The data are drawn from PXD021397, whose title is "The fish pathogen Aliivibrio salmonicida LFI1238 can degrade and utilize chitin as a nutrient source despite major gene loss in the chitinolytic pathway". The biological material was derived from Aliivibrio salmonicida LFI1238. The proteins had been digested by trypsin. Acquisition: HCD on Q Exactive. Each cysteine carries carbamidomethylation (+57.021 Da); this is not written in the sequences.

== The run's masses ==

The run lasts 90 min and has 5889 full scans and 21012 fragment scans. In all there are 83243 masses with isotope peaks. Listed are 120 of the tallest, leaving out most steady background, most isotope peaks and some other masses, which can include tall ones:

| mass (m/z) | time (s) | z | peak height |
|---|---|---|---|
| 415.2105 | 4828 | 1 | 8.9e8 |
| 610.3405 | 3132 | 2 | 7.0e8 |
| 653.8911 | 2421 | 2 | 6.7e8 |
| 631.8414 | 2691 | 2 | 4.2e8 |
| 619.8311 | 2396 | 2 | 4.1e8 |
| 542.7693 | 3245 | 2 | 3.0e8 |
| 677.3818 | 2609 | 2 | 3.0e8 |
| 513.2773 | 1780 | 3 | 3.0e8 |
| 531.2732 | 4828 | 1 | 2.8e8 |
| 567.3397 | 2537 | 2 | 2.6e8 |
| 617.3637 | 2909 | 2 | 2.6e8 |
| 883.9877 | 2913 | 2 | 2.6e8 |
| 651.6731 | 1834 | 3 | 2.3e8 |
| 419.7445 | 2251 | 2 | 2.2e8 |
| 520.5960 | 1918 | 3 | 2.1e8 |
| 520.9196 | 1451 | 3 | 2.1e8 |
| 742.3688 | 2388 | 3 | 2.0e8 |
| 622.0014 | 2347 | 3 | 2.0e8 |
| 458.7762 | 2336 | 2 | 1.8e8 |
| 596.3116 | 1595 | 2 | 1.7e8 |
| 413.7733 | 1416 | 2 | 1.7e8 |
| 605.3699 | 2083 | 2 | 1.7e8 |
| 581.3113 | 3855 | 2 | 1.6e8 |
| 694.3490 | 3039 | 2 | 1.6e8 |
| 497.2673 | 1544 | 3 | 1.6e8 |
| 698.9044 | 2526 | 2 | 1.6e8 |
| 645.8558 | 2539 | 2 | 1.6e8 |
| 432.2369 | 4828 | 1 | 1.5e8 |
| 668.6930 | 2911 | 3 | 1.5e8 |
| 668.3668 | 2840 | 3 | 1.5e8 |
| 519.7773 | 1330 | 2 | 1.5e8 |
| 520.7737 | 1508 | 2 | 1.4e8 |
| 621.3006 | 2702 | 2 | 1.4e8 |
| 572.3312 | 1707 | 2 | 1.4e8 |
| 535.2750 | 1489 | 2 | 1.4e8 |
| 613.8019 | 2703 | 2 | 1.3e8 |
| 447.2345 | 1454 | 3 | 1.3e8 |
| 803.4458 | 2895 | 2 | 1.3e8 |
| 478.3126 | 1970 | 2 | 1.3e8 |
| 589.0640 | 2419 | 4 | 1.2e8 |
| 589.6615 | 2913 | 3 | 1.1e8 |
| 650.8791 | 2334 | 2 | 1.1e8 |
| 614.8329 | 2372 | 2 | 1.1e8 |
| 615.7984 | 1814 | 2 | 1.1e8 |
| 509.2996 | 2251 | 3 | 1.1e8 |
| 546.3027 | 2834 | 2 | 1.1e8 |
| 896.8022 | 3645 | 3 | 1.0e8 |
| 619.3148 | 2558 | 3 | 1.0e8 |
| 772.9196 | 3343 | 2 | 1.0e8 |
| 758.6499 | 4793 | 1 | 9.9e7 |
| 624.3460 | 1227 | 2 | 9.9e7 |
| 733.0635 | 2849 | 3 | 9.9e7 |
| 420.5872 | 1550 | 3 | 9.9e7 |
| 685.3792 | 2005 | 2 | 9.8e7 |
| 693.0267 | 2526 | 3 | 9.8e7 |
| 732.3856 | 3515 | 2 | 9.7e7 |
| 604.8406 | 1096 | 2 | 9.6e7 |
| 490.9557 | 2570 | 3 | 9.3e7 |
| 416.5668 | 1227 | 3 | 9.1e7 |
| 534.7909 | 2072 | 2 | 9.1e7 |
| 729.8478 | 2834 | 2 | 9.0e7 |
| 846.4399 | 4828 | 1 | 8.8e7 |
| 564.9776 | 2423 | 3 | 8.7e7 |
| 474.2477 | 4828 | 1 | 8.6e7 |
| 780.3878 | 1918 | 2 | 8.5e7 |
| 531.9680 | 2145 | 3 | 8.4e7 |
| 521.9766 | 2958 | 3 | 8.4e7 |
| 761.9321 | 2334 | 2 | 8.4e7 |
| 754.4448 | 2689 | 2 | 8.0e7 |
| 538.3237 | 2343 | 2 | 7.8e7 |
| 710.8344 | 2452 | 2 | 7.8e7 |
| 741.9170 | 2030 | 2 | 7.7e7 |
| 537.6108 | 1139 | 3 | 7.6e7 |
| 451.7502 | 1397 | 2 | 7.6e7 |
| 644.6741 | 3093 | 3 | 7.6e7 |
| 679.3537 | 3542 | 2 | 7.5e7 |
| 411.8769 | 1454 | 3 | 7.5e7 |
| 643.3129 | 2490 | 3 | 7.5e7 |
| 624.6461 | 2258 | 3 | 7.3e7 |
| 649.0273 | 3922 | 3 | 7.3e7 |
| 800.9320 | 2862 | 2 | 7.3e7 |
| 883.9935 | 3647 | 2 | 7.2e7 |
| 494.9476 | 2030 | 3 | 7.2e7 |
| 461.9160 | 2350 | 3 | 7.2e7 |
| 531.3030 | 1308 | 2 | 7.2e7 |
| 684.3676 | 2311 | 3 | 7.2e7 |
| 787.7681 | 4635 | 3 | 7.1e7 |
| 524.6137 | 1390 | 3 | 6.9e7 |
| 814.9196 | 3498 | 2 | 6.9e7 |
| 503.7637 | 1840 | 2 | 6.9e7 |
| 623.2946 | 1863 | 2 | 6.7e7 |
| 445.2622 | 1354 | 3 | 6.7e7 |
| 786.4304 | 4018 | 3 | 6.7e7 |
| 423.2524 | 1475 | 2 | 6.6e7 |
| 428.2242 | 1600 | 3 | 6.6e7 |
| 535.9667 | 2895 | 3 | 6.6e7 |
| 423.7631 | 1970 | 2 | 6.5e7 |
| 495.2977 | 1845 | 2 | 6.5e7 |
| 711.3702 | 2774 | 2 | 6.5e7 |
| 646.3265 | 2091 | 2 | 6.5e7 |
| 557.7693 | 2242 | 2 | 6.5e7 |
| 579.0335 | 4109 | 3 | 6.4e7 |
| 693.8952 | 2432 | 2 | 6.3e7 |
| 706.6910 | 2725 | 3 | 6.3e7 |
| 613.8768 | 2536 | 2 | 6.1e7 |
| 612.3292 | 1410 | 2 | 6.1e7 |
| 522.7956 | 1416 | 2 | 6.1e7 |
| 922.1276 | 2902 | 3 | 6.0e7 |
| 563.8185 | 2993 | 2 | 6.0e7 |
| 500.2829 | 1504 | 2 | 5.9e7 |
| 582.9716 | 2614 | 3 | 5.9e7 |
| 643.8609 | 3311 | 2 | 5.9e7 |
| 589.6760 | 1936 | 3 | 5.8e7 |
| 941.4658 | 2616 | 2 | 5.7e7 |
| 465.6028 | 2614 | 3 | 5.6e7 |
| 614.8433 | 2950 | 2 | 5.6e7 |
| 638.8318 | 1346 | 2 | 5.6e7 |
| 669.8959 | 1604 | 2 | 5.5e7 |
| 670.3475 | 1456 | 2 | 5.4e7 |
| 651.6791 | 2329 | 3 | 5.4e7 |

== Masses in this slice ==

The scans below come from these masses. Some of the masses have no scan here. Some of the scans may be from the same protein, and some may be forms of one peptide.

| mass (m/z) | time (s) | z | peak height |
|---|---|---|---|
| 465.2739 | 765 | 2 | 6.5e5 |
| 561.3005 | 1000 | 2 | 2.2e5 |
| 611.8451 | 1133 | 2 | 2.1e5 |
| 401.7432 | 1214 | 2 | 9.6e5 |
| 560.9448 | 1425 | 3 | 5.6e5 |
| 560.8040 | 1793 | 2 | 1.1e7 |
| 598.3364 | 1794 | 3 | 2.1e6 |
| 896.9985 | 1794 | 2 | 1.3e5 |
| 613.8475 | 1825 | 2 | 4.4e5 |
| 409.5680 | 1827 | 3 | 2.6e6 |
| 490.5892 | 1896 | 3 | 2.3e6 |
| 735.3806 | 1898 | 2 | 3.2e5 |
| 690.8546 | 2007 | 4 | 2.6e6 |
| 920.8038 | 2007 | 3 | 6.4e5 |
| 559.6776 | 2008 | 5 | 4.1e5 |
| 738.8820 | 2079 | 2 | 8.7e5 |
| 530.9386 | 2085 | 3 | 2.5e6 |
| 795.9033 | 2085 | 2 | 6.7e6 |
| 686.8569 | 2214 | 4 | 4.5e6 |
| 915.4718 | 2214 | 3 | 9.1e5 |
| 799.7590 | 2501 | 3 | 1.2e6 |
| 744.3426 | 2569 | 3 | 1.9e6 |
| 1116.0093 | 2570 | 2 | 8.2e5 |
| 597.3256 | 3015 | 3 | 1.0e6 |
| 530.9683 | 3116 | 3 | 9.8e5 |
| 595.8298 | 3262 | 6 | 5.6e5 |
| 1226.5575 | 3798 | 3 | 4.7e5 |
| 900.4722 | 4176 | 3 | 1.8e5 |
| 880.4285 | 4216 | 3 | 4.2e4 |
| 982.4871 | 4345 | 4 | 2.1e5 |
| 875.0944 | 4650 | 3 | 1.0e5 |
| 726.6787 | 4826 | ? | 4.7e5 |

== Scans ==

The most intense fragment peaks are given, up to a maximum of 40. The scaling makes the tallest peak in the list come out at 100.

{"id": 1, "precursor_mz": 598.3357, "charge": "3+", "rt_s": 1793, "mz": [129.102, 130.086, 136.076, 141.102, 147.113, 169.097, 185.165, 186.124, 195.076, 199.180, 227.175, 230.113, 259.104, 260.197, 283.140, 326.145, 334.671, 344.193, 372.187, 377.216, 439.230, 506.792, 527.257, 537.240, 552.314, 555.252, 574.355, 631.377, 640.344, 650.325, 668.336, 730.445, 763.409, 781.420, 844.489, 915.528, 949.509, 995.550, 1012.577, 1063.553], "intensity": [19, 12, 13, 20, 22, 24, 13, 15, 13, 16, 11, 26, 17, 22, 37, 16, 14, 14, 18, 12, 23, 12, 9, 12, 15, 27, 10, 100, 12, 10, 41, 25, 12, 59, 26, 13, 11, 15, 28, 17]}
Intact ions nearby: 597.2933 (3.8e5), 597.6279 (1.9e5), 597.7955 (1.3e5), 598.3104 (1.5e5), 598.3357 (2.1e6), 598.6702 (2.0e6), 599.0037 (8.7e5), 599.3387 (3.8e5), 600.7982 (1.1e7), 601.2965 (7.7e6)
Marked peaks: 147.113 (y1 +K) | 260.197 (y2 +L) | 574.355 (y5 +SNI) | 631.377 (y6 +G) | 730.445 (y7 +V) | 844.489 (y8 +N) | 915.528 (y9 +A) | 1012.577 (y10 +P) | 506.792 (y10++) | 230.113 (b2 +TQ) | 555.252 (b5 +STH) | 668.336 (b6 +L) | 334.671 (b6++) | 781.420 (b7 +L) | 949.509 (b9 +PA) | 1063.553 (b10 +N) | 129.102 (y1-H2O) | 130.086 (y1-NH3) | 995.550 (y10-NH3) | 537.240 (b5-H2O) | 650.325 (b6-H2O) | 763.409 (b7-H2O) | 527.257 (a5) | 640.344 (a6) | 141.102 (internal PA-CO) | 169.097 (internal PA) | 199.180 (internal LL-CO) | 227.175 (internal LL) | 259.104 (internal GSN) | 283.140 (internal PAN) | 326.145 (internal STH) | 372.187 (internal GSNI) | 439.230 (internal STHL)
Suggested sequence: TQSTHLLPANVGSNILK
Certainty: 99%
From: Uncharacterized protein (VSAL_I2060, B6EHT2)

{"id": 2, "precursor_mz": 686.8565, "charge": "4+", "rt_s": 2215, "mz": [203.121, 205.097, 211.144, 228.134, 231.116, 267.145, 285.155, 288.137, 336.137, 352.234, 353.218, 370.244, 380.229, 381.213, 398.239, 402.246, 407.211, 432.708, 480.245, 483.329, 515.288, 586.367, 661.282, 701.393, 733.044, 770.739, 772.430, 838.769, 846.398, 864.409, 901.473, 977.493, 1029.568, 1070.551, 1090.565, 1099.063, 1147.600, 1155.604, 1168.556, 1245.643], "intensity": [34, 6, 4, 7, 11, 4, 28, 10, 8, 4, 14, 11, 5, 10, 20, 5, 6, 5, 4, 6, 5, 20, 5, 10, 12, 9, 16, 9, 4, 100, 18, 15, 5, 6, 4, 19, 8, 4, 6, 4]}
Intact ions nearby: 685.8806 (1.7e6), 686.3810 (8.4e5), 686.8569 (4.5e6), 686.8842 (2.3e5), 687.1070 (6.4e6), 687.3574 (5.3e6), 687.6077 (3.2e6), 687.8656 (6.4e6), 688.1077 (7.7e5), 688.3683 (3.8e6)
Marked peaks: 402.246 (y3 +LNR) | 586.367 (y5 +AI) | 701.393 (y6 +D) | 772.430 (y7 +A) | 901.473 (y8 +E) | 1029.568 (y9 +K) | 515.288 (y9++) | 1245.643 (y11 +TD) | 1070.551 (y20++) | 1099.063 (y21++ +G) | 733.044 (y21+++) | 1155.604 (y22++ +I) | 770.739 (y22+++) | 838.769 (y24+++ +GF) | 231.116 (b2 +VM) | 288.137 (b3 +G) | 203.121 (a2) | 205.097 (internal GF) | 211.144 (internal PI) | 228.134 (internal LN) | 336.137 (internal MGF)
Suggested sequence: VMGFIGGTSDRPAPITDKEADAILNR
Certainty: 90%
From: Transcription termination/antitermination protein NusG (nusG, B6ENR8)

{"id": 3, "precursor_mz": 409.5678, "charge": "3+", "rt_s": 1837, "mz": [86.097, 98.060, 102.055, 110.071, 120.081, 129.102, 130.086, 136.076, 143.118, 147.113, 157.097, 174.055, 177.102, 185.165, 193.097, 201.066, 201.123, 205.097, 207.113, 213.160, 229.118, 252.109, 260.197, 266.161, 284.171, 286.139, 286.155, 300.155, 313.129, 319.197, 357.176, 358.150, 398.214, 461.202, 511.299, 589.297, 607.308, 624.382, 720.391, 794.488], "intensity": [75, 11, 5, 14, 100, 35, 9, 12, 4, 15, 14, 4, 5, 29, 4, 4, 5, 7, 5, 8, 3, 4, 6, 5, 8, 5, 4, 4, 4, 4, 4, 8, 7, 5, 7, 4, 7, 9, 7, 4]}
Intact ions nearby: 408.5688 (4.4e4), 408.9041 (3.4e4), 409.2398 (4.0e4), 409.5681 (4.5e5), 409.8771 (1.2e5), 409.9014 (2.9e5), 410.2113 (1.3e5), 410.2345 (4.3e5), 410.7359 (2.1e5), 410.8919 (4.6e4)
Marked peaks: 147.113 (y1 +K) | 284.171 (y2 +H) | 398.214 (y3 +N) | 511.299 (y4 +L) | 624.382 (y5 +L) | 794.488 (y7 +AV) | 205.097 (b2 +FG) | 129.102 (y1-H2O) | 130.086 (y1-NH3) | 266.161 (y2-H2O) | 286.155 (b3-H2O) | 177.102 (a2) | 157.097 (internal GV) | 185.165 (internal VL-CO) | 201.123 (internal VE-CO) | 213.160 (internal VL) | 229.118 (internal VE) | 252.109 (internal NH) | 286.139 (internal GVE) | 300.155 (internal VEA) | 357.176 (internal GVEA) | 86.097 (L/I immonium) | 102.055 (E immonium) | 110.071 (H immonium) | 120.081 (F immonium)
Suggested sequence: FGVEAVLLNHK
Certainty: 99%
From: Uncharacterized protein (VSAL_I2060, B6EHT2)

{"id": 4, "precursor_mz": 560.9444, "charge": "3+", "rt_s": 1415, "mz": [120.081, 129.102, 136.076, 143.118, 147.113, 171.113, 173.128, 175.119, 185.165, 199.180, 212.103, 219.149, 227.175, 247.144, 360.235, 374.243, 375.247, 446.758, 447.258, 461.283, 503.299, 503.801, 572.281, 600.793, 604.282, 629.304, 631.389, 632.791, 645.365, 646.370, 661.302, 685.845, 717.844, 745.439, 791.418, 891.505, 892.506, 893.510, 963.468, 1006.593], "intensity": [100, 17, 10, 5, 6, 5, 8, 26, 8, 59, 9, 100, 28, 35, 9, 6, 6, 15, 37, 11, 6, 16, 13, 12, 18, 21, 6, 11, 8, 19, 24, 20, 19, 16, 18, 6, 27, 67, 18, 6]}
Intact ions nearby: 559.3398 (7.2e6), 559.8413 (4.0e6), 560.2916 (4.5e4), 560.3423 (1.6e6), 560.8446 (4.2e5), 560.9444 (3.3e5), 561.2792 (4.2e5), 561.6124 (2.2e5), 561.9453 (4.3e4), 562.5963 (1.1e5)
Marked peaks: 147.113 (y1 +K) | 461.283 (y4 +TGR) | 631.389 (y6 +GL) | 791.418 (y7 +C) | 963.468 (y9 +GD) | 604.282 (y11++ +PM(+15.99)) | 632.791 (y12++ +G) | 661.302 (y13++ +G) | 717.844 (y14++ +I) | 247.144 (b2 +FV) | 129.102 (y1-H2O) | 572.281 (y11-CH4SO++) | 600.793 (y12-CH4SO++) | 629.304 (y13-CH4SO++) | 685.845 (y14-CH4SO++) | 219.149 (a2) | 143.118 (internal IG-CO) | 171.113 (internal IG) | 212.103 (internal GGP) | 120.081 (F immonium)
Suggested sequence: FVIGGPM(+15.99)GDCGLTGRK
Certainty: 99%
From: S-adenosylmethionine synthase (metK, B6EMV8)

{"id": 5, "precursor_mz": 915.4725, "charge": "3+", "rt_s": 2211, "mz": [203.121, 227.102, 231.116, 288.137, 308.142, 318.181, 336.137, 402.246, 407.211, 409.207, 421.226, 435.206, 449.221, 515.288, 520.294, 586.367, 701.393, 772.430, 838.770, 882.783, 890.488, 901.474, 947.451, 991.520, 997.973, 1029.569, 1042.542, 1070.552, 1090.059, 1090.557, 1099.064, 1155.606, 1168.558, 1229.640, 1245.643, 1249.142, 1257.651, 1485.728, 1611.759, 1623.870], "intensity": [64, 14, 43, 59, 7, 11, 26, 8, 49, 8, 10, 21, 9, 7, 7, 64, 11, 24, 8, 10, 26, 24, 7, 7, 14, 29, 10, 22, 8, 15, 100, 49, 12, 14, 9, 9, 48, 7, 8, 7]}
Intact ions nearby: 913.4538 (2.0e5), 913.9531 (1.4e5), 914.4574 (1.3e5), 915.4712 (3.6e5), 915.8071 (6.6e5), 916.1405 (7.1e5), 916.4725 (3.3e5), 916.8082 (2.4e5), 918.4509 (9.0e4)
Same neutral mass as scan 2, in a different charge state and at about the same time. The peaks in common include that scan's y8, y9, y9++, y11, y20++, y21++, y22++ and y24+++.
Marked peaks: 402.246 (y3 +LNR) | 586.367 (y5 +AI) | 701.393 (y6 +D) | 772.430 (y7 +A) | 901.474 (y8 +E) | 1029.569 (y9 +K) | 515.288 (y9++) | 1245.643 (y11 +TD) | 1623.870 (y15) | 890.488 (y16++ +R) | 991.520 (y18++ +SD) | 1070.552 (y20++ +GT) | 1099.064 (y21++ +G) | 1155.606 (y22++ +I) | 1257.651 (y24++ +GF) | 838.770 (y24+++) | 231.116 (b2 +VM) | 288.137 (b3 +G) | 435.206 (b4 +F) | 1090.059 (y21-H2O++) | 1090.557 (y21-NH3++) | 1249.142 (y24-NH3++) | 203.121 (a2) | 407.211 (a4) | 318.181 (internal GFI) | 336.137 (internal MGF) | 449.221 (internal MGFI)
Suggested sequence: VMGFIGGTSDRPAPITDKEADAILNR
Certainty: 99%
From: Transcription termination/antitermination protein NusG (nusG, B6ENR8)

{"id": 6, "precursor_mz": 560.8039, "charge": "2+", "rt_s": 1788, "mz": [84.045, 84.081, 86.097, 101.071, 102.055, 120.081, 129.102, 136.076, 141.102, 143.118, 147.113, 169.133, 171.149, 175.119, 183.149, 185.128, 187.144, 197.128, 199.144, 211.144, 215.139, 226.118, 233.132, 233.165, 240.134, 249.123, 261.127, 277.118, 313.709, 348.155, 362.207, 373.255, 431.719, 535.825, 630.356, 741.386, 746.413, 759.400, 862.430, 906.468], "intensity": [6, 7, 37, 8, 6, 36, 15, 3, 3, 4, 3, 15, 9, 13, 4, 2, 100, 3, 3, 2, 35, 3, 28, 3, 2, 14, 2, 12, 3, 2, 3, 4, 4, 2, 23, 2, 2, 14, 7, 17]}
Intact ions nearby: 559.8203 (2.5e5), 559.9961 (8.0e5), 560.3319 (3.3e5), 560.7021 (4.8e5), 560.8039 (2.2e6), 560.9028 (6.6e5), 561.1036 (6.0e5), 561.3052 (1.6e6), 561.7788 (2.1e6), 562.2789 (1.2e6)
Marked peaks: 175.119 (y1 +R) | 373.255 (y3 +VV) | 630.356 (y6 +AGE) | 759.400 (y7 +E) | 906.468 (y8 +F) | 215.139 (b2 +TL) | 362.207 (b3 +F) | 741.386 (y7-H2O) | 197.128 (b2-H2O) | 187.144 (a2) | 171.149 (internal VV-CO) | 199.144 (internal VV) | 249.123 (internal FE-CO) | 277.118 (internal FE) | 348.155 (internal FEA) | 84.045 (E-H2O immonium) | 86.097 (L/I immonium) | 102.055 (E immonium) | 120.081 (F immonium)
Suggested sequence: TLFEAGEVVR
Certainty: 99%
From: Transcription termination/antitermination protein NusG (nusG, B6ENR8)

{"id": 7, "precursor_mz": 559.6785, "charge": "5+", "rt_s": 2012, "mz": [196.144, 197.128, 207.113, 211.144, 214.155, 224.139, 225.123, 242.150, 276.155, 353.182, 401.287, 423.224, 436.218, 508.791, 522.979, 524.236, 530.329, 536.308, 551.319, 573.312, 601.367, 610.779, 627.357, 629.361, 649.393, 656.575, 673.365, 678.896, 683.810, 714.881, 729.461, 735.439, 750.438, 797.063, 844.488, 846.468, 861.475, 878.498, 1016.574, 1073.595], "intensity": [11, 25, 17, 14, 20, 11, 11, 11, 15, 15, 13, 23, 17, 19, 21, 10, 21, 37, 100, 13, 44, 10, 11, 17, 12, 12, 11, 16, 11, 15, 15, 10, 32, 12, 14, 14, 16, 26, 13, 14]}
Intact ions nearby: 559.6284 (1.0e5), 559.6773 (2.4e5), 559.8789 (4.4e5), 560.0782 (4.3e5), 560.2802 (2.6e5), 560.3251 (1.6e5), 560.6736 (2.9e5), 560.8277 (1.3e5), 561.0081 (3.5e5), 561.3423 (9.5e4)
Marked peaks: 401.287 (y3 +ILR) | 530.329 (y4 +E) | 601.367 (y5 +A) | 729.461 (y6 +K) | 844.488 (y7 +D) | 1016.574 (y9 +AT) | 508.791 (y9++) | 573.312 (y10++ +E) | 714.881 (y12++ +PW) | 683.810 (b12++)
Suggested sequence: TAAYGHFGREEFPWEATDKAEILR
Certainty: 90%
From: S-adenosylmethionine synthase (metK, B6EMV8)
Probably mixed in: QLQTILFEK [z=2] - 242.150 (b2) | 276.155 (y2) | 423.224 (y3) | 536.308 (y4) | 649.393 (y5) | 750.438 (y6) | 878.498 (y7)

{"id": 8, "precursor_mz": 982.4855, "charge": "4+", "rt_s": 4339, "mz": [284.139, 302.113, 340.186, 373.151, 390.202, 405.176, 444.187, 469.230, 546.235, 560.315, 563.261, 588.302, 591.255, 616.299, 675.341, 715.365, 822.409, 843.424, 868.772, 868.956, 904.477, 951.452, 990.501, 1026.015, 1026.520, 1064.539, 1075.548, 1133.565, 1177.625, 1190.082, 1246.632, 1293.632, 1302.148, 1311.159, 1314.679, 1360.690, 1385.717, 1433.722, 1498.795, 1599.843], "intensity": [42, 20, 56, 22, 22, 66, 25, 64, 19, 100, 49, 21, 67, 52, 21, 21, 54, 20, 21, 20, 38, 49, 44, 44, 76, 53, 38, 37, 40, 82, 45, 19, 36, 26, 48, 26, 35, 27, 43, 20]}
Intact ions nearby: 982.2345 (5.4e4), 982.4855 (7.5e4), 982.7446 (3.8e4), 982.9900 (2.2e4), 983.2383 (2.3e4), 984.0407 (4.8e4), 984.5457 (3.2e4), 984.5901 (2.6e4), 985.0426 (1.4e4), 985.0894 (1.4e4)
Marked peaks: 560.315 (y5) | 675.341 (y6 +D) | 822.409 (y7 +F) | 951.452 (y8 +E) | 1064.539 (y9 +L) | 1177.625 (y10 +L) | 1314.679 (y11 +H) | 1385.717 (y12 +A) | 1498.795 (y13 +L) | 1599.843 (y14 +T) | 868.956 (y15++ +H) | 904.477 (y16++ +A) | 990.501 (y18++ +GD) | 1026.015 (y19++ +A) | 1075.548 (y20++ +V) | 1190.082 (y22++ +ND) | 1246.632 (y23++ +I) | 1433.722 (y26++ +FVQ) | 405.176 (b4) | 591.255 (b5 +W) | 1302.148 (y24-NH3++) | 563.261 (a5) | 284.139 (internal WP) | 302.113 (internal DW) | 340.186 (internal PEL) | 390.202 (internal LEF) | 469.230 (internal PELE) | 546.235 (internal FDWP) | 616.299 (internal PELEF) | 715.365 (internal PELEFV) | 1026.520 (y19++ isotope)
Suggested sequence: AAFDWPELEFVQINDVAGDAHTLAHLLEFDSIQGR isolated at M+2
Certainty: 95%
Could also be: AAFDWPELEFVQ(+0.98)INDVAGDAHTLAHLLEFDSIQGR isolated at M+1 5%
From: Glyceraldehyde-3-phosphate dehydrogenase (gap, B6EN84)

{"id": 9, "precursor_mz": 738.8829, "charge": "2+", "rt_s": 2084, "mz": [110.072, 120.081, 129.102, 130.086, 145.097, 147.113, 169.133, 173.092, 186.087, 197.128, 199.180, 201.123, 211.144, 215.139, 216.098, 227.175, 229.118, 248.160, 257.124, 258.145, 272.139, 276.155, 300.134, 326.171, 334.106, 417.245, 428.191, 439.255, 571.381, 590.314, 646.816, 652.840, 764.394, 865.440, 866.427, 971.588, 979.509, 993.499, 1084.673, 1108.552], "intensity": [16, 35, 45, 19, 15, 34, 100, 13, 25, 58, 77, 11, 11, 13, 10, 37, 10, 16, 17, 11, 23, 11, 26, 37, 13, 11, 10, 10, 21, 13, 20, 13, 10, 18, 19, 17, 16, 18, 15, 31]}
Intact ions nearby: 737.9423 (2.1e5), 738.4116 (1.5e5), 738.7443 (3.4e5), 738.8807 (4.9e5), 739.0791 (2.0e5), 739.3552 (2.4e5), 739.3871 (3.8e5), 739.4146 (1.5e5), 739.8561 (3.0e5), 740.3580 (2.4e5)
Marked peaks: 147.113 (y1 +K) | 276.155 (y2 +E) | 590.314 (y5 +SQV) | 866.427 (y7 +EF) | 979.509 (y8 +L) | 1108.552 (y9 +E) | 652.840 (y11++ +PV) | 173.092 (b2 +AT) | 129.102 (y1-H2O) | 130.086 (y1-NH3) | 258.145 (y2-H2O) | 145.097 (a2) | 326.171 (internal PVE) | 439.255 (internal PVEL) | 120.081 (F immonium)
Suggested sequence: ATPVELEFSQVEK
Certainty: 99%
From: Transcription termination/antitermination protein NusG (nusG, B6ENR8)

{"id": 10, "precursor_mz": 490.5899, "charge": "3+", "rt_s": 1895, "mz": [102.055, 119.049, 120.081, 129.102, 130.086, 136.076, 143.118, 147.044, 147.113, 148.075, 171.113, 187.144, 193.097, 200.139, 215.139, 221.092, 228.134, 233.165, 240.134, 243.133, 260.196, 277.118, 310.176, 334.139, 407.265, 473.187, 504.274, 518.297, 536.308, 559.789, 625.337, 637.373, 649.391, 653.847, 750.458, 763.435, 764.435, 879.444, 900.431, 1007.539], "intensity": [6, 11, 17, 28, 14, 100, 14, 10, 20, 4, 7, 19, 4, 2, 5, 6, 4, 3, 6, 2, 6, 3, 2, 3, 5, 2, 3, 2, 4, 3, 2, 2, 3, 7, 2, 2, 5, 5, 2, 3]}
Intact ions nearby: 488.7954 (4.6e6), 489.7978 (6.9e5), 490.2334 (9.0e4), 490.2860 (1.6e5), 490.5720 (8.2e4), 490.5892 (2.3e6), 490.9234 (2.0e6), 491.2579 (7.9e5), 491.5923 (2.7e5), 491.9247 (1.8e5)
Marked peaks: 147.113 (y1 +K) | 260.196 (y2 +I) | 407.265 (y3 +F) | 536.308 (y4 +E) | 649.391 (y5 +I) | 879.444 (y7 +DD) | 1007.539 (y8 +K) | 504.274 (y8++) | 625.337 (y10++ +LE) | 653.847 (y11++ +G) | 221.092 (b2 +YG) | 129.102 (y1-H2O) | 130.086 (y1-NH3) | 518.297 (y4-H2O) | 559.789 (y9-H2O++) | 193.097 (a2) | 143.118 (internal GL-CO) | 171.113 (internal GL) | 215.139 (internal LE-CO) | 243.133 (internal LE) | 277.118 (internal EF) | 473.187 (internal DDIE) | 102.055 (E immonium) | 120.081 (F immonium) | 136.076 (Y immonium)
Suggested sequence: YGLEKDDIEFIK
Certainty: 99%
From: Uncharacterized protein (VSAL_I2060, B6EHT2)

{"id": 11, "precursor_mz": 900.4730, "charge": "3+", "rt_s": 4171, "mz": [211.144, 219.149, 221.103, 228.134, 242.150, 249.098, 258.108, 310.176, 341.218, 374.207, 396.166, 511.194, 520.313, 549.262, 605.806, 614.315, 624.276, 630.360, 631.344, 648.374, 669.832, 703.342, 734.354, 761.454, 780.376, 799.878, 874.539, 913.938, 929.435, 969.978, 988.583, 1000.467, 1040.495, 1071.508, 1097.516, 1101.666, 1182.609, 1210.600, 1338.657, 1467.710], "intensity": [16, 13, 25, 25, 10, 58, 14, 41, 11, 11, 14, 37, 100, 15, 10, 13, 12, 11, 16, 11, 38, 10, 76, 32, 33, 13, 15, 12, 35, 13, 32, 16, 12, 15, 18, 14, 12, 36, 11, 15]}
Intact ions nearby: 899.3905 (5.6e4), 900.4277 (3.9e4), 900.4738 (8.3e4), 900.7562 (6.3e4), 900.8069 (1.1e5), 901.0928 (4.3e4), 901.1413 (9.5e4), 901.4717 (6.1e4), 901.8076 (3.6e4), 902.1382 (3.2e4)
Marked peaks: 310.176 (y2 +YK) | 520.313 (y4 +PI) | 648.374 (y5 +Q) | 761.454 (y6 +L) | 874.539 (y7 +L) | 988.583 (y8 +N) | 1101.666 (y9 +L) | 249.098 (b2 +(-17.03)-QH) | 396.166 (b3 +F) | 511.194 (b4 +D) | 624.276 (b5 +L) | 780.376 (b6 +R) | 1040.495 (b8 +PY) | 1097.516 (b9 +G) | 549.262 (b9++) | 1210.600 (b10 +L) | 605.806 (b10++) | 1338.657 (b11 +Q) | 669.832 (b11++) | 1467.710 (b12 +E) | 734.354 (b12++) | 799.878 (b13++ +M) | 969.978 (b16++ +LNL) | 631.344 (y5-NH3) | 221.103 (a2) | 1182.609 (a10) | 211.144 (internal PI) | 228.134 (internal LN) | 242.150 (internal LQ) | 258.108 (internal QE) | 341.218 (internal LNL) | 374.207 (internal PIY)
Suggested sequence: (-17.03)-QHFDLRPYGLQEMLNLLQPIYK
Certainty: 99%
From: S-adenosylmethionine synthase (metK, B6EMV8)

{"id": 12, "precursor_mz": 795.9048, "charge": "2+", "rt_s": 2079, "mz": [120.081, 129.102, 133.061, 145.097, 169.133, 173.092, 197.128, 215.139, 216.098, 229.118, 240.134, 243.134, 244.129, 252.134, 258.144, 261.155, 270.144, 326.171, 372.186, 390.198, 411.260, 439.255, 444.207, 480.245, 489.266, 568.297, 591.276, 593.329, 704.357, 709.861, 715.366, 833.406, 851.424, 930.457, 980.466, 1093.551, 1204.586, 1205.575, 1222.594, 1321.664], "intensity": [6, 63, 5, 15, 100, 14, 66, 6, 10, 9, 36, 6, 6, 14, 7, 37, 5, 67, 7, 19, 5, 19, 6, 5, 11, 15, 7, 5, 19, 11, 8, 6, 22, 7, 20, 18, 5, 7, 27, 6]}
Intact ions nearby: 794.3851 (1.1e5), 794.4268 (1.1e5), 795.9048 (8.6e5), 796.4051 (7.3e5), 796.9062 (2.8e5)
Compared with scan 9, the neutral mass is about 114.04 Da heavier. Shared peaks include scan 9's b2. Shifted by that mass: that scan's y1 to 261.155 (y2 here), y2 to 390.198 (y3 here), y5 to 704.357 (y6 here), y7 to 980.466 (y8 here), y8 to 1093.551 (y9 here).
Marked peaks: 133.061 (y1 +N) | 261.155 (y2 +K) | 390.198 (y3 +E) | 489.266 (y4 +V) | 704.357 (y6 +SQ) | 851.424 (y7 +F) | 980.466 (y8 +E) | 1093.551 (y9 +L) | 1222.594 (y10 +E) | 1321.664 (y11 +V) | 709.861 (y12++ +P) | 173.092 (b2 +AT) | 270.144 (b3 +P) | 244.129 (y2-NH3) | 372.186 (y3-H2O) | 1204.586 (y10-H2O) | 1205.575 (y10-NH3) | 252.134 (b3-H2O) | 480.245 (b5-H2O) | 593.329 (b6-H2O) | 145.097 (a2) | 169.133 (internal PV-CO) | 197.128 (internal PV) | 215.139 (internal EL-CO) | 216.098 (internal SQ) | 229.118 (internal VE) | 240.134 (internal EK-H2O) | 243.134 (internal EL) | 258.144 (internal EK) | 326.171 (internal PVE) | 439.255 (internal PVEL) | 444.207 (internal SQVE) | 568.297 (internal PVELE) | 715.366 (internal PVELEF) | 120.081 (F immonium)
Suggested sequence: ATPVELEFSQVEKN
Certainty: 99%
From: Transcription termination/antitermination protein NusG (nusG, B6ENR8)

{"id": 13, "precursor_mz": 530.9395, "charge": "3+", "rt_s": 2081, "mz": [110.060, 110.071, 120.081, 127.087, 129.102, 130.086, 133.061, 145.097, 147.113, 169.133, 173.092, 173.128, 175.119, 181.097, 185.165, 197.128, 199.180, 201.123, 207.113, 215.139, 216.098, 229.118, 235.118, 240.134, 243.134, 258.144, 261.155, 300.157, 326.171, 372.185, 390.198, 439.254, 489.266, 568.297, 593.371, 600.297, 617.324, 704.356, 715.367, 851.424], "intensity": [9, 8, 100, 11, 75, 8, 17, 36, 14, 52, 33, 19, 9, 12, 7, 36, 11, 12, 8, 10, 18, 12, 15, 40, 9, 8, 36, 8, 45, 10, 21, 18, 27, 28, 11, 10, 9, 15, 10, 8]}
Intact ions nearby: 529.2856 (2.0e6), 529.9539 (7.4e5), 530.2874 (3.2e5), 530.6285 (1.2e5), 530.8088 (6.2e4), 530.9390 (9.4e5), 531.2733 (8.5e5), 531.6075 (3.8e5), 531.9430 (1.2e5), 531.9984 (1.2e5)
The same neutral mass as scan 12, at another charge and at about the same time. Shared peaks include scan 12's b2, y1, y2, y3, y4, y6 and y7.
Marked peaks: 133.061 (y1 +N) | 261.155 (y2 +K) | 390.198 (y3 +E) | 489.266 (y4 +V) | 617.324 (y5 +Q) | 704.356 (y6 +S) | 851.424 (y7 +F) | 173.092 (b2 +AT) | 372.185 (y3-H2O) | 600.297 (y5-NH3) | 300.157 (y5-H2O++) | 145.097 (a2) | 326.171 (internal PVE) | 439.254 (internal PVEL) | 568.297 (internal PVELE) | 715.367 (internal PVELEF) | 120.081 (F immonium)
Suggested sequence: ATPVELEFSQVEKN
Certainty: 99%
From: Transcription termination/antitermination protein NusG (nusG, B6ENR8)

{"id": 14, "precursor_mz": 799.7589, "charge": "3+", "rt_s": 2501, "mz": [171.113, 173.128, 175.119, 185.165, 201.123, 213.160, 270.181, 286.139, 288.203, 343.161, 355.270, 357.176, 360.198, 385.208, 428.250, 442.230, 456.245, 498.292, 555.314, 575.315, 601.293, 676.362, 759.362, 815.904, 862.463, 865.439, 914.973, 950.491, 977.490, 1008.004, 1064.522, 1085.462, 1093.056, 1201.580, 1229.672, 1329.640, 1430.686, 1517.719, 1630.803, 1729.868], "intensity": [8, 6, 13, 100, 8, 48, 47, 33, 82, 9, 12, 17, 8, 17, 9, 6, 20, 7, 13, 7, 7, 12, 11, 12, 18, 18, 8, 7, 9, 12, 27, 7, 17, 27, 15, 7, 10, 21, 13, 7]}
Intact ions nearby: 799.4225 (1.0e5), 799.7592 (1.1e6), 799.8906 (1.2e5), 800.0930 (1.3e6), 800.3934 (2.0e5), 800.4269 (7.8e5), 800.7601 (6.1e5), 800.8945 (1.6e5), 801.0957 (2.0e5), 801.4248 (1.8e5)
Marked peaks: 175.119 (y1 +R) | 288.203 (y2 +L) | 575.315 (y5 +TAD) | 676.362 (y6 +T) | 862.463 (y8 +SV) | 977.490 (y9 +D) | 1064.522 (y10 +S) | 1201.580 (y11 +H) | 601.293 (y11++) | 1329.640 (y12 +Q) | 1430.686 (y13 +T) | 1517.719 (y14 +S) | 759.362 (y14++) | 1630.803 (y15 +L) | 815.904 (y15++) | 1729.868 (y16 +V) | 865.439 (y16++) | 914.973 (y17++ +V) | 950.491 (y18++ +A) | 1008.004 (y19++ +D) | 1093.056 (y21++ +GI) | 213.160 (b2 +IV) | 270.181 (b3 +G) | 498.292 (b5 +ID) | 185.165 (a2) | 171.113 (internal GI) | 173.128 (internal LS-CO) | 201.123 (internal LS) | 286.139 (internal GID) | 357.176 (internal GIDA) | 385.208 (internal VGID)
Suggested sequence: IVGIDAVVLSTQHSDSVTTADLR
Certainty: 99%
From: S-adenosylmethionine synthase (metK, B6EMV8)

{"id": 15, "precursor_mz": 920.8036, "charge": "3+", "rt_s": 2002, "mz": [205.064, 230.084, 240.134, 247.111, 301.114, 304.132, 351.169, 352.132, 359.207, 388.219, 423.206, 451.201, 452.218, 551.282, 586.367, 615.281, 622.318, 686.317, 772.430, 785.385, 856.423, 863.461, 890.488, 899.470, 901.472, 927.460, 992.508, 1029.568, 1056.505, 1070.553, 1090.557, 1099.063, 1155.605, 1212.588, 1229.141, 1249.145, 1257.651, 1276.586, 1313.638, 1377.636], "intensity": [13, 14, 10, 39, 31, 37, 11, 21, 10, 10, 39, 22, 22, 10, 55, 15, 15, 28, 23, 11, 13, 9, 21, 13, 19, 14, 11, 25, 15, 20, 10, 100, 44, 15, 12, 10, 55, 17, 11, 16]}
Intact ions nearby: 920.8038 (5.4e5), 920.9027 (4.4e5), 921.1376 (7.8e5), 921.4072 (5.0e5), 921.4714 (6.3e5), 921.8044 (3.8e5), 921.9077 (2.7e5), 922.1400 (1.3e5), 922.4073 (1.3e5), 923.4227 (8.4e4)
Compared with scan 2, this peptide measures about 15.99 Da heavier. Shared peaks include scan 2's y5, y7, y8, y9, y20++, y21++ and y22++. Shifted by that mass: scan 2's b2 to 247.111, b3 to 304.132.
Marked peaks: 586.367 (y5) | 772.430 (y7 +AD) | 901.472 (y8 +E) | 1029.568 (y9 +K) | 890.488 (y16++) | 1070.553 (y20++) | 1099.063 (y21++ +G) | 1155.605 (y22++ +I) | 1229.141 (y23++ +F) | 1257.651 (y24++ +G) | 247.111 (b2 +VM(+15.99)) | 304.132 (b3 +G) | 451.201 (b4 +F) | 1090.557 (y21-NH3++) | 1249.145 (y24-NH3++) | 240.134 (b3-CH4SO) | 423.206 (a4) | 899.470 (precursor-CH4SO+++) | 205.064 (internal M(+15.99)G) | 352.132 (internal M(+15.99)GF)
Suggested sequence: VM(+15.99)GFIGGTSDRPAPITDKEADAILNR
Certainty: 90%
From: Transcription termination/antitermination protein NusG (nusG, B6ENR8)
Probably mixed in: NADYTGYEAAVAYTM(+15.99)GK [z=2] - 301.114 (b3) | 351.169 (y3) | 452.218 (y4) | 615.281 (y5) | 686.317 (y6) | 785.385 (y7) | 856.423 (y8) | 927.460 (y9) | 1056.505 (y10) | 1276.586 (y12) | 1377.636 (y13)

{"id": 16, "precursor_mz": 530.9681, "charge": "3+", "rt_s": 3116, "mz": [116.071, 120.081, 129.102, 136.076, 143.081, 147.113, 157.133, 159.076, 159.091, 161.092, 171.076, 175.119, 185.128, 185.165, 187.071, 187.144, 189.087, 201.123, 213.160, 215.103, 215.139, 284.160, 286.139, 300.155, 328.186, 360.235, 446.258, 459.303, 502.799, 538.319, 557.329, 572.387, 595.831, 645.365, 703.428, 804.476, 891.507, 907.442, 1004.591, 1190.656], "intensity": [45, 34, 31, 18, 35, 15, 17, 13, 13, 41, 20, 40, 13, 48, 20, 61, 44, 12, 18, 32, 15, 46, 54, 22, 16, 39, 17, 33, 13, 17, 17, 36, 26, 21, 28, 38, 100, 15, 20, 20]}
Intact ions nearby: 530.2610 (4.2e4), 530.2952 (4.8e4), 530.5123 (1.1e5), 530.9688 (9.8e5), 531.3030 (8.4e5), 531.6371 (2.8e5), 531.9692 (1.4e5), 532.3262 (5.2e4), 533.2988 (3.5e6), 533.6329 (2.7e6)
Marked peaks: 175.119 (y1 +R) | 360.235 (y3 +GK) | 459.303 (y4 +V) | 572.387 (y5 +L) | 703.428 (y6 +M) | 804.476 (y7 +T) | 891.507 (y8 +S) | 446.258 (y8++) | 1004.591 (y9 +L) | 502.799 (y9++) | 538.319 (y10++ +A) | 1190.656 (y11 +D) | 595.831 (y11++) | 645.365 (y12++ +V) | 189.087 (b2 +ST) | 171.076 (b2-H2O) | 284.160 (b3-H2O) | 161.092 (a2) | 157.133 (internal AL-CO) | 159.076 (internal DA-CO) | 185.128 (internal AL) | 185.165 (internal IV-CO) | 187.071 (internal DA) | 187.144 (internal TI-CO) | 201.123 (internal LS) | 213.160 (internal IV) | 215.103 (internal VD) | 215.139 (internal TI) | 286.139 (internal VDA) | 300.155 (internal DAL) | 328.186 (internal IVD)
Suggested sequence: STIVDALSTMLVGKR
Certainty: 99%
From: Glyceraldehyde-3-phosphate dehydrogenase (gap, B6EN84)

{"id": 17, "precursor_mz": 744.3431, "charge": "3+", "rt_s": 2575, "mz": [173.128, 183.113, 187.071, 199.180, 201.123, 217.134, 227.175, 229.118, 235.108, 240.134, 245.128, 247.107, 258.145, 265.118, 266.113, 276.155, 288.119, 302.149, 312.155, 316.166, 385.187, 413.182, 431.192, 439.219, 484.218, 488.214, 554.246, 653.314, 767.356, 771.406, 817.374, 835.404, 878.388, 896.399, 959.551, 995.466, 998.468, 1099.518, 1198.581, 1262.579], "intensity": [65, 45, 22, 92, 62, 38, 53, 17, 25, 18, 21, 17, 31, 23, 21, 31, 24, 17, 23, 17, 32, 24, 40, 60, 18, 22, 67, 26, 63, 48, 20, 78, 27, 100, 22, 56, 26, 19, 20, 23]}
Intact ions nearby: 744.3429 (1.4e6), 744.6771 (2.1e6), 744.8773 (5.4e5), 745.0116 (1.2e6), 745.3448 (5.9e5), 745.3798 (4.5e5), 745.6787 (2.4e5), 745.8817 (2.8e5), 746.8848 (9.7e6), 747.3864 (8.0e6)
Marked peaks: 276.155 (y2 +EK) | 439.219 (y3 +Y) | 554.246 (y4 +D) | 653.314 (y5 +V) | 767.356 (y6 +N) | 896.399 (y7 +E) | 995.466 (y8 +V) | 201.123 (b2 +VT) | 817.374 (b8) | 258.145 (y2-H2O) | 878.388 (y7-H2O) | 183.113 (b2-H2O) | 312.155 (b3-H2O) | 173.128 (a2) | 187.071 (internal EG) | 217.134 (internal PF-CO) | 229.118 (internal VE) | 245.128 (internal PF) | 288.119 (internal TEG) | 302.149 (internal GPF) | 316.166 (internal PFA) | 431.192 (internal EGPF)
Suggested sequence: VTEGPFADFNGTVENVDYEK
Certainty: 90%
From: Transcription termination/antitermination protein NusG (nusG, B6ENR8)

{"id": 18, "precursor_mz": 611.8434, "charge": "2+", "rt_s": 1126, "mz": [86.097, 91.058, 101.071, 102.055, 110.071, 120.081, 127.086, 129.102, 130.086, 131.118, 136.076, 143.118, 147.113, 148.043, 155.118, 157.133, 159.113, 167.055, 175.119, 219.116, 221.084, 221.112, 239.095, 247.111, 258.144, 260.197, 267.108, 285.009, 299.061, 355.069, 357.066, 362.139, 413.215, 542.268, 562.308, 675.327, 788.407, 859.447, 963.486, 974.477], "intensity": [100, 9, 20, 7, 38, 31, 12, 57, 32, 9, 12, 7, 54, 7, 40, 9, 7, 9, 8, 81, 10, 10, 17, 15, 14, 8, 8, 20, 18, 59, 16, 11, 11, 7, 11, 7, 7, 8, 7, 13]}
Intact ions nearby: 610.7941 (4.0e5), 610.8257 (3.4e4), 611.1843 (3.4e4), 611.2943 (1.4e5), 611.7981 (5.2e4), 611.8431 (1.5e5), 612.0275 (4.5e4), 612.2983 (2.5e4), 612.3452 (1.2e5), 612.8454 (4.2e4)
Marked peaks: 147.113 (y1 +K) | 260.197 (y2 +I) | 562.308 (y9++) | 963.486 (b8) | 129.102 (y1-H2O) | 130.086 (y1-NH3) | 159.113 (a2) | 86.097 (L/I immonium) | 101.071 (Q immonium) | 102.055 (E immonium) | 136.076 (Y immonium)
Suggested sequence: VSQSLREYIK
Certainty: 90%
From: Transcription termination/antitermination protein NusG (nusG, B6ENR8)

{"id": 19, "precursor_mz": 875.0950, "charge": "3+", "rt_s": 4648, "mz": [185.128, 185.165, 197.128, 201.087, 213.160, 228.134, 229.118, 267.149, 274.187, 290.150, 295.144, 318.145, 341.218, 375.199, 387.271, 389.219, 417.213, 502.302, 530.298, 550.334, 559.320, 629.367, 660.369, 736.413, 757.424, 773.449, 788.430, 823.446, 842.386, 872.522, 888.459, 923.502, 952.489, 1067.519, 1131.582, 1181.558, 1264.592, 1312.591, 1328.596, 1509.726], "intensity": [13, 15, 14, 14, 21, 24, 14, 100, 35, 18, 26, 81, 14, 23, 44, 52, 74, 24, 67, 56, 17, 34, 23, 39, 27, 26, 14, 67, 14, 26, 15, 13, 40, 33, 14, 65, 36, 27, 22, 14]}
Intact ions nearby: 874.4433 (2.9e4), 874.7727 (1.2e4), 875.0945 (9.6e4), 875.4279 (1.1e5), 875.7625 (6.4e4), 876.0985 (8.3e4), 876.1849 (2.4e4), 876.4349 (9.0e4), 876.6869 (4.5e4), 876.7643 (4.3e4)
Marked peaks: 274.187 (y2 +VR) | 387.271 (y3 +L) | 550.334 (y4 +Y) | 736.413 (y5 +W) | 823.446 (y6 +S) | 952.489 (y7 +E) | 1067.519 (y8 +D) | 1181.558 (y9 +N) | 1328.596 (y10 +M(+15.99)) | 295.144 (b2 +FF) | 923.502 (b8) | 1264.592 (y10-CH4SO) | 842.386 (y13-NH3++) | 267.149 (a2) | 185.165 (internal VL-CO) | 213.160 (internal VL) | 228.134 (internal VQ) | 318.145 (internal PGY) | 341.218 (internal LVQ) | 417.213 (internal PGYV) | 530.298 (internal PGYVL) | 629.367 (internal PGYVLV)
Suggested sequence: FFPGYVLVQMIM(+15.99)NDESWYLVR
Certainty: 60%
Could also be: FFPGYVLVQM(+15.99)IMNDESWYLVR 35%
From: Transcription termination/antitermination protein NusG (nusG, B6ENR8)

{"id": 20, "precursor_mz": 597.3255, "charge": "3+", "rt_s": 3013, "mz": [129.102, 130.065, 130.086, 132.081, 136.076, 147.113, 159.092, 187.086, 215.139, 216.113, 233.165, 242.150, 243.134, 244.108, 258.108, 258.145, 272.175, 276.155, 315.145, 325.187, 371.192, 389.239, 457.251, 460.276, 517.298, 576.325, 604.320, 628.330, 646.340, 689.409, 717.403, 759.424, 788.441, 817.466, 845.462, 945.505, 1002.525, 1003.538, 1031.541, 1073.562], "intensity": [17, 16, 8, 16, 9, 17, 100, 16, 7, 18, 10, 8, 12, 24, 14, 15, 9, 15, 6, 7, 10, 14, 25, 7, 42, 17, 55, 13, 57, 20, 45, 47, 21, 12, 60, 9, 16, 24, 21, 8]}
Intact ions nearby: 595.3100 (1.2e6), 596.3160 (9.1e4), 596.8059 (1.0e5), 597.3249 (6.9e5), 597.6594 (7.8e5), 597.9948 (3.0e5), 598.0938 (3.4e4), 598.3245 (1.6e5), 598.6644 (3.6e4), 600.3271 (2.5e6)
Marked peaks: 147.113 (y1 +K) | 276.155 (y2 +E) | 389.239 (y3 +L) | 460.276 (y4 +A) | 517.298 (y5 +G) | 646.340 (y6 +E) | 759.424 (y7 +I) | 945.505 (y8 +W) | 1002.525 (y9 +G) | 1073.562 (y10 +A) | 457.251 (b4) | 604.320 (b5 +F) | 717.403 (b6 +L) | 788.441 (b7 +A) | 845.462 (b8 +G) | 1031.541 (b9 +W) | 129.102 (y1-H2O) | 130.086 (y1-NH3) | 258.145 (y2-H2O) | 628.330 (y6-H2O) | 576.325 (a5) | 689.409 (a6) | 817.466 (a8) | 215.139 (internal IE-CO) | 216.113 (internal GW-CO) | 242.150 (internal LAG) | 243.134 (internal IE) | 244.108 (internal GW) | 258.108 (internal EGA) | 315.145 (internal AGW) | 371.192 (internal IEGA) | 159.092 (W immonium)
Suggested sequence: RVNSFLAGWIEGALEK
Certainty: 99%
From: Uncharacterized protein (VSAL_I2060, B6EHT2)

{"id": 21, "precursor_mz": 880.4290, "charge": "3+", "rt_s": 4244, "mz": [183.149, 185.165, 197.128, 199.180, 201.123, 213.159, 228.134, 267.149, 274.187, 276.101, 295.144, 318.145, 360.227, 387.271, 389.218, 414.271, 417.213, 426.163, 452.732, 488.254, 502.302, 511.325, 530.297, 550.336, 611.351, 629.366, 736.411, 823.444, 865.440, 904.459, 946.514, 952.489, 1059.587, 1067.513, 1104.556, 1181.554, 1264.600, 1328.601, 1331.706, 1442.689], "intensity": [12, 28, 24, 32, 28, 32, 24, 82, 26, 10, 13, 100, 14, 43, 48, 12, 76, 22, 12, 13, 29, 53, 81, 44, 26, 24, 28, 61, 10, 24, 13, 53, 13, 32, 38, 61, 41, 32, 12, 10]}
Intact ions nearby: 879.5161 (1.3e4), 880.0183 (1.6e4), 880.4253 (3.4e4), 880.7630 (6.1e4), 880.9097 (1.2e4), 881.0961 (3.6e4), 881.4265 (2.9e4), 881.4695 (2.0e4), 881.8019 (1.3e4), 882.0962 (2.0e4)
Marked peaks: 274.187 (y2 +VR) | 387.271 (y3 +L) | 550.336 (y4 +Y) | 736.411 (y5 +W) | 823.444 (y6 +S) | 952.489 (y7 +E) | 1067.513 (y8 +D) | 1181.554 (y9 +N) | 1328.601 (y10 +M(+15.99)) | 295.144 (b2 +FF) | 1264.600 (y10-CH4SO) | 267.149 (a2) | 318.145 (internal PGY) | 417.213 (internal PGYV) | 488.254 (internal LVQM(+15.99)) | 530.297 (internal PGYVL) | 629.366 (internal PGYVLV)
Suggested sequence: FFPGYVLVQM(+15.99)IM(+15.99)NDESWYLVR
Certainty: 99%
From: Transcription termination/antitermination protein NusG (nusG, B6ENR8)

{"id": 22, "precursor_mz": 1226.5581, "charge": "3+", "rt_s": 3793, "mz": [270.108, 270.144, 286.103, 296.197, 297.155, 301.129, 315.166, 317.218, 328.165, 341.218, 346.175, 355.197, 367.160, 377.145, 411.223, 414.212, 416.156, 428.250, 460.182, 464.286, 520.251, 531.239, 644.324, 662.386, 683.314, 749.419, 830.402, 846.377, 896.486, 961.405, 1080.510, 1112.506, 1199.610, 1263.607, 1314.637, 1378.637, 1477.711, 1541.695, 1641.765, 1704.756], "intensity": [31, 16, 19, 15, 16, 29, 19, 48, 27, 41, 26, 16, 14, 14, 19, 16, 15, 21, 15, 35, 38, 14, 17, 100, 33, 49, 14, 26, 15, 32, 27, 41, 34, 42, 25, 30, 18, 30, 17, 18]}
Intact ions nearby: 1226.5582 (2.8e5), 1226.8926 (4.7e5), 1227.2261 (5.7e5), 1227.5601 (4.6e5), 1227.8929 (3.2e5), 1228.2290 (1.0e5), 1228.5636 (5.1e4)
Marked peaks: -
Suggested sequence: none found

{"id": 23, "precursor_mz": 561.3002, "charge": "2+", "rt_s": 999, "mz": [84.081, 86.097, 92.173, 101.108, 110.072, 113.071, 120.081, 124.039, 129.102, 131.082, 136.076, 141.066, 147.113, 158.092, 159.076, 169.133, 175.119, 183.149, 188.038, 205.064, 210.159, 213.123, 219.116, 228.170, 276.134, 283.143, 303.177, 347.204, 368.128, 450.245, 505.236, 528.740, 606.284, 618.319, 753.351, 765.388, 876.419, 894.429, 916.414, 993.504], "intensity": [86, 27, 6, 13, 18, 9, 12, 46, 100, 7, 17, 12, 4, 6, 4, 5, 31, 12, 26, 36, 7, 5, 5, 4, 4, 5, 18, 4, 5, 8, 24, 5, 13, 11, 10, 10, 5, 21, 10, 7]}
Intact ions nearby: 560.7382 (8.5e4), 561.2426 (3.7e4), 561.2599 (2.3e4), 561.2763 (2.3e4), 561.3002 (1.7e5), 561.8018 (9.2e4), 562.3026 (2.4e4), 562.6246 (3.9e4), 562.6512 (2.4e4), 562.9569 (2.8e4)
Marked peaks: 175.119 (y1 +R) | 505.236 (y5) | 618.319 (y6 +I) | 765.388 (y7 +F) | 894.429 (y8 +E) | 993.504 (y9 +V) | 228.170 (b2 +KV) | 158.092 (y1-NH3) | 876.419 (y8-H2O) | 210.159 (b2-H2O) | 101.108 (a1) | 84.081 (K-NH3 immonium) | 86.097 (L/I immonium) | 120.081 (F immonium)
Suggested sequence: KVEFIGSADR
Certainty: 99%
From: Uncharacterized protein (VSAL_I2060, B6EHT2)

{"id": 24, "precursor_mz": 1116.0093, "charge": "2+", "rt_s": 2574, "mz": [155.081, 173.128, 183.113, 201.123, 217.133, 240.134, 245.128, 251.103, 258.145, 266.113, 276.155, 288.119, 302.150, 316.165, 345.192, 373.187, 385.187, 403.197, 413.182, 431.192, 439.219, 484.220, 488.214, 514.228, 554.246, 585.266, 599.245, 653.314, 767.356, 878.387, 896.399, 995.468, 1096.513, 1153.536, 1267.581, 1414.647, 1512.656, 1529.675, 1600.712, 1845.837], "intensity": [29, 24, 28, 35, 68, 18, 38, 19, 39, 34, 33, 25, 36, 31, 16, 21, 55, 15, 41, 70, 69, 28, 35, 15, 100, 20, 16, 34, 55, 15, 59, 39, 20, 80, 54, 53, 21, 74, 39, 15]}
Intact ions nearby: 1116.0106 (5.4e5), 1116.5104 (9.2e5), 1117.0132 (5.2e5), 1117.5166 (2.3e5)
The same neutral mass as scan 17, in a different charge state and at about the same time. The peaks in common include that scan's b2, y2, y3, y4, y5, y6, y7 and y8.
Marked peaks: 276.155 (y2 +EK) | 439.219 (y3 +Y) | 554.246 (y4 +D) | 653.314 (y5 +V) | 767.356 (y6 +N) | 896.399 (y7 +E) | 995.468 (y8 +V) | 1096.513 (y9 +T) | 1153.536 (y10 +G) | 1267.581 (y11 +N) | 1414.647 (y12 +F) | 1529.675 (y13 +D) | 1600.712 (y14 +A) | 201.123 (b2 +VT) | 258.145 (y2-H2O) | 878.387 (y7-H2O) | 1512.656 (y13-NH3) | 183.113 (b2-H2O) | 173.128 (a2) | 155.081 (internal GP) | 217.133 (internal PF-CO) | 245.128 (internal PF) | 288.119 (internal TEG) | 302.150 (internal GPF) | 316.165 (internal PFA) | 373.187 (internal GPFA) | 431.192 (internal EGPF)
Suggested sequence: VTEGPFADFNGTVENVDYEK
Certainty: 99%
From: Transcription termination/antitermination protein NusG (nusG, B6ENR8)

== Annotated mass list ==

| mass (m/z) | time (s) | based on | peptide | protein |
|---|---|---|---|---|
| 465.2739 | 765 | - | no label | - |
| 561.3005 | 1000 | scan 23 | KVEFIGSADR | Uncharacterized protein (B6EHT2) |
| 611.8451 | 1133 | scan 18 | VSQSLREYIK | nusG |
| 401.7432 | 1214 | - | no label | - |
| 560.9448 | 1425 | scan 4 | FVIGGPM(+15.99)GDCGLTGRK | metK |
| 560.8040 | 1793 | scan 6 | TLFEAGEVVR | nusG |
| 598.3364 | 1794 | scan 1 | TQSTHLLPANVGSNILK | Uncharacterized protein (B6EHT2) |
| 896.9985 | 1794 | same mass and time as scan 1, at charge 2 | TQSTHLLPANVGSNILK | Uncharacterized protein (B6EHT2) |
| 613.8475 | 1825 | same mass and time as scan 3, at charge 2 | FGVEAVLLNHK | Uncharacterized protein (B6EHT2) |
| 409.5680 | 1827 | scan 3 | FGVEAVLLNHK | Uncharacterized protein (B6EHT2) |
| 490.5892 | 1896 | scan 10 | YGLEKDDIEFIK | Uncharacterized protein (B6EHT2) |
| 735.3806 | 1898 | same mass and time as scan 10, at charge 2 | YGLEKDDIEFIK | Uncharacterized protein (B6EHT2) |
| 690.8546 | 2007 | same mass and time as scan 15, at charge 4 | VM(+15.99)GFIGGTSDRPAPITDKEADAILNR | nusG |
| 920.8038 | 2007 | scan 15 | VM(+15.99)GFIGGTSDRPAPITDKEADAILNR | nusG |
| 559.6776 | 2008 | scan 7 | TAAYGHFGREEFPWEATDKAEILR | metK |
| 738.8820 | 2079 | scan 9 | ATPVELEFSQVEK | nusG |
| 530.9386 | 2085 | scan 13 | ATPVELEFSQVEKN | nusG |
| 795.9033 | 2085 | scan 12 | ATPVELEFSQVEKN | nusG |
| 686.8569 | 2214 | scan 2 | VMGFIGGTSDRPAPITDKEADAILNR | nusG |
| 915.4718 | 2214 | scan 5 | VMGFIGGTSDRPAPITDKEADAILNR | nusG |
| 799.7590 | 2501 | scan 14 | IVGIDAVVLSTQHSDSVTTADLR | metK |
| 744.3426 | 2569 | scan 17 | VTEGPFADFNGTVENVDYEK | nusG |
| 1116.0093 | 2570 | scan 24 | VTEGPFADFNGTVENVDYEK | nusG |
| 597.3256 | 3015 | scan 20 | RVNSFLAGWIEGALEK | Uncharacterized protein (B6EHT2) |
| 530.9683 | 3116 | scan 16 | STIVDALSTMLVGKR | gap |
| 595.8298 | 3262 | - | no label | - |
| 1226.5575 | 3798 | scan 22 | no label | - |
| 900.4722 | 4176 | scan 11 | (-17.03)-QHFDLRPYGLQEMLNLLQPIYK | metK |
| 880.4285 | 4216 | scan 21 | FFPGYVLVQM(+15.99)IM(+15.99)NDESWYLVR | nusG |
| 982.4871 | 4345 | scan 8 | AAFDWPELEFVQINDVAGDAHTLAHLLEFDSIQGR isolated at M+2 | gap |
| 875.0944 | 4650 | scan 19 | FFPGYVLVQMIM(+15.99)NDESWYLVR (site uncertain) | nusG |
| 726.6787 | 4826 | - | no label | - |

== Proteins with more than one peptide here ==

- Scans 1, 3, 10, 20 and 23: 5 peptides of Uncharacterized protein (VSAL_I2060, B6EHT2). These scans cover residues 41-52, 56-72, 81-91, 95-104 and 143-158 of its 229 residues.
- Scans 2, 5, 6, 9, 12, 13, 15, 17, 18, 19, 21 and 24: 7 peptides of Transcription termination/antitermination protein NusG (nusG, B6ENR8). These scans cover residues 22-31, 64-84, 89-114, 126-155 and 168-181 of its 181 residues.
- Scans 4, 7, 11 and 14: 4 peptides of S-adenosylmethionine synthase (metK, B6EMV8). These scans cover residues 178-200, 231-246, 332-353 and 355-378 of its 384 residues.
- Scans 8 and 16: 2 peptides of Glyceraldehyde-3-phosphate dehydrogenase (gap, B6EN84). These scans cover residues 20-54 and 291-305 of its 333 residues.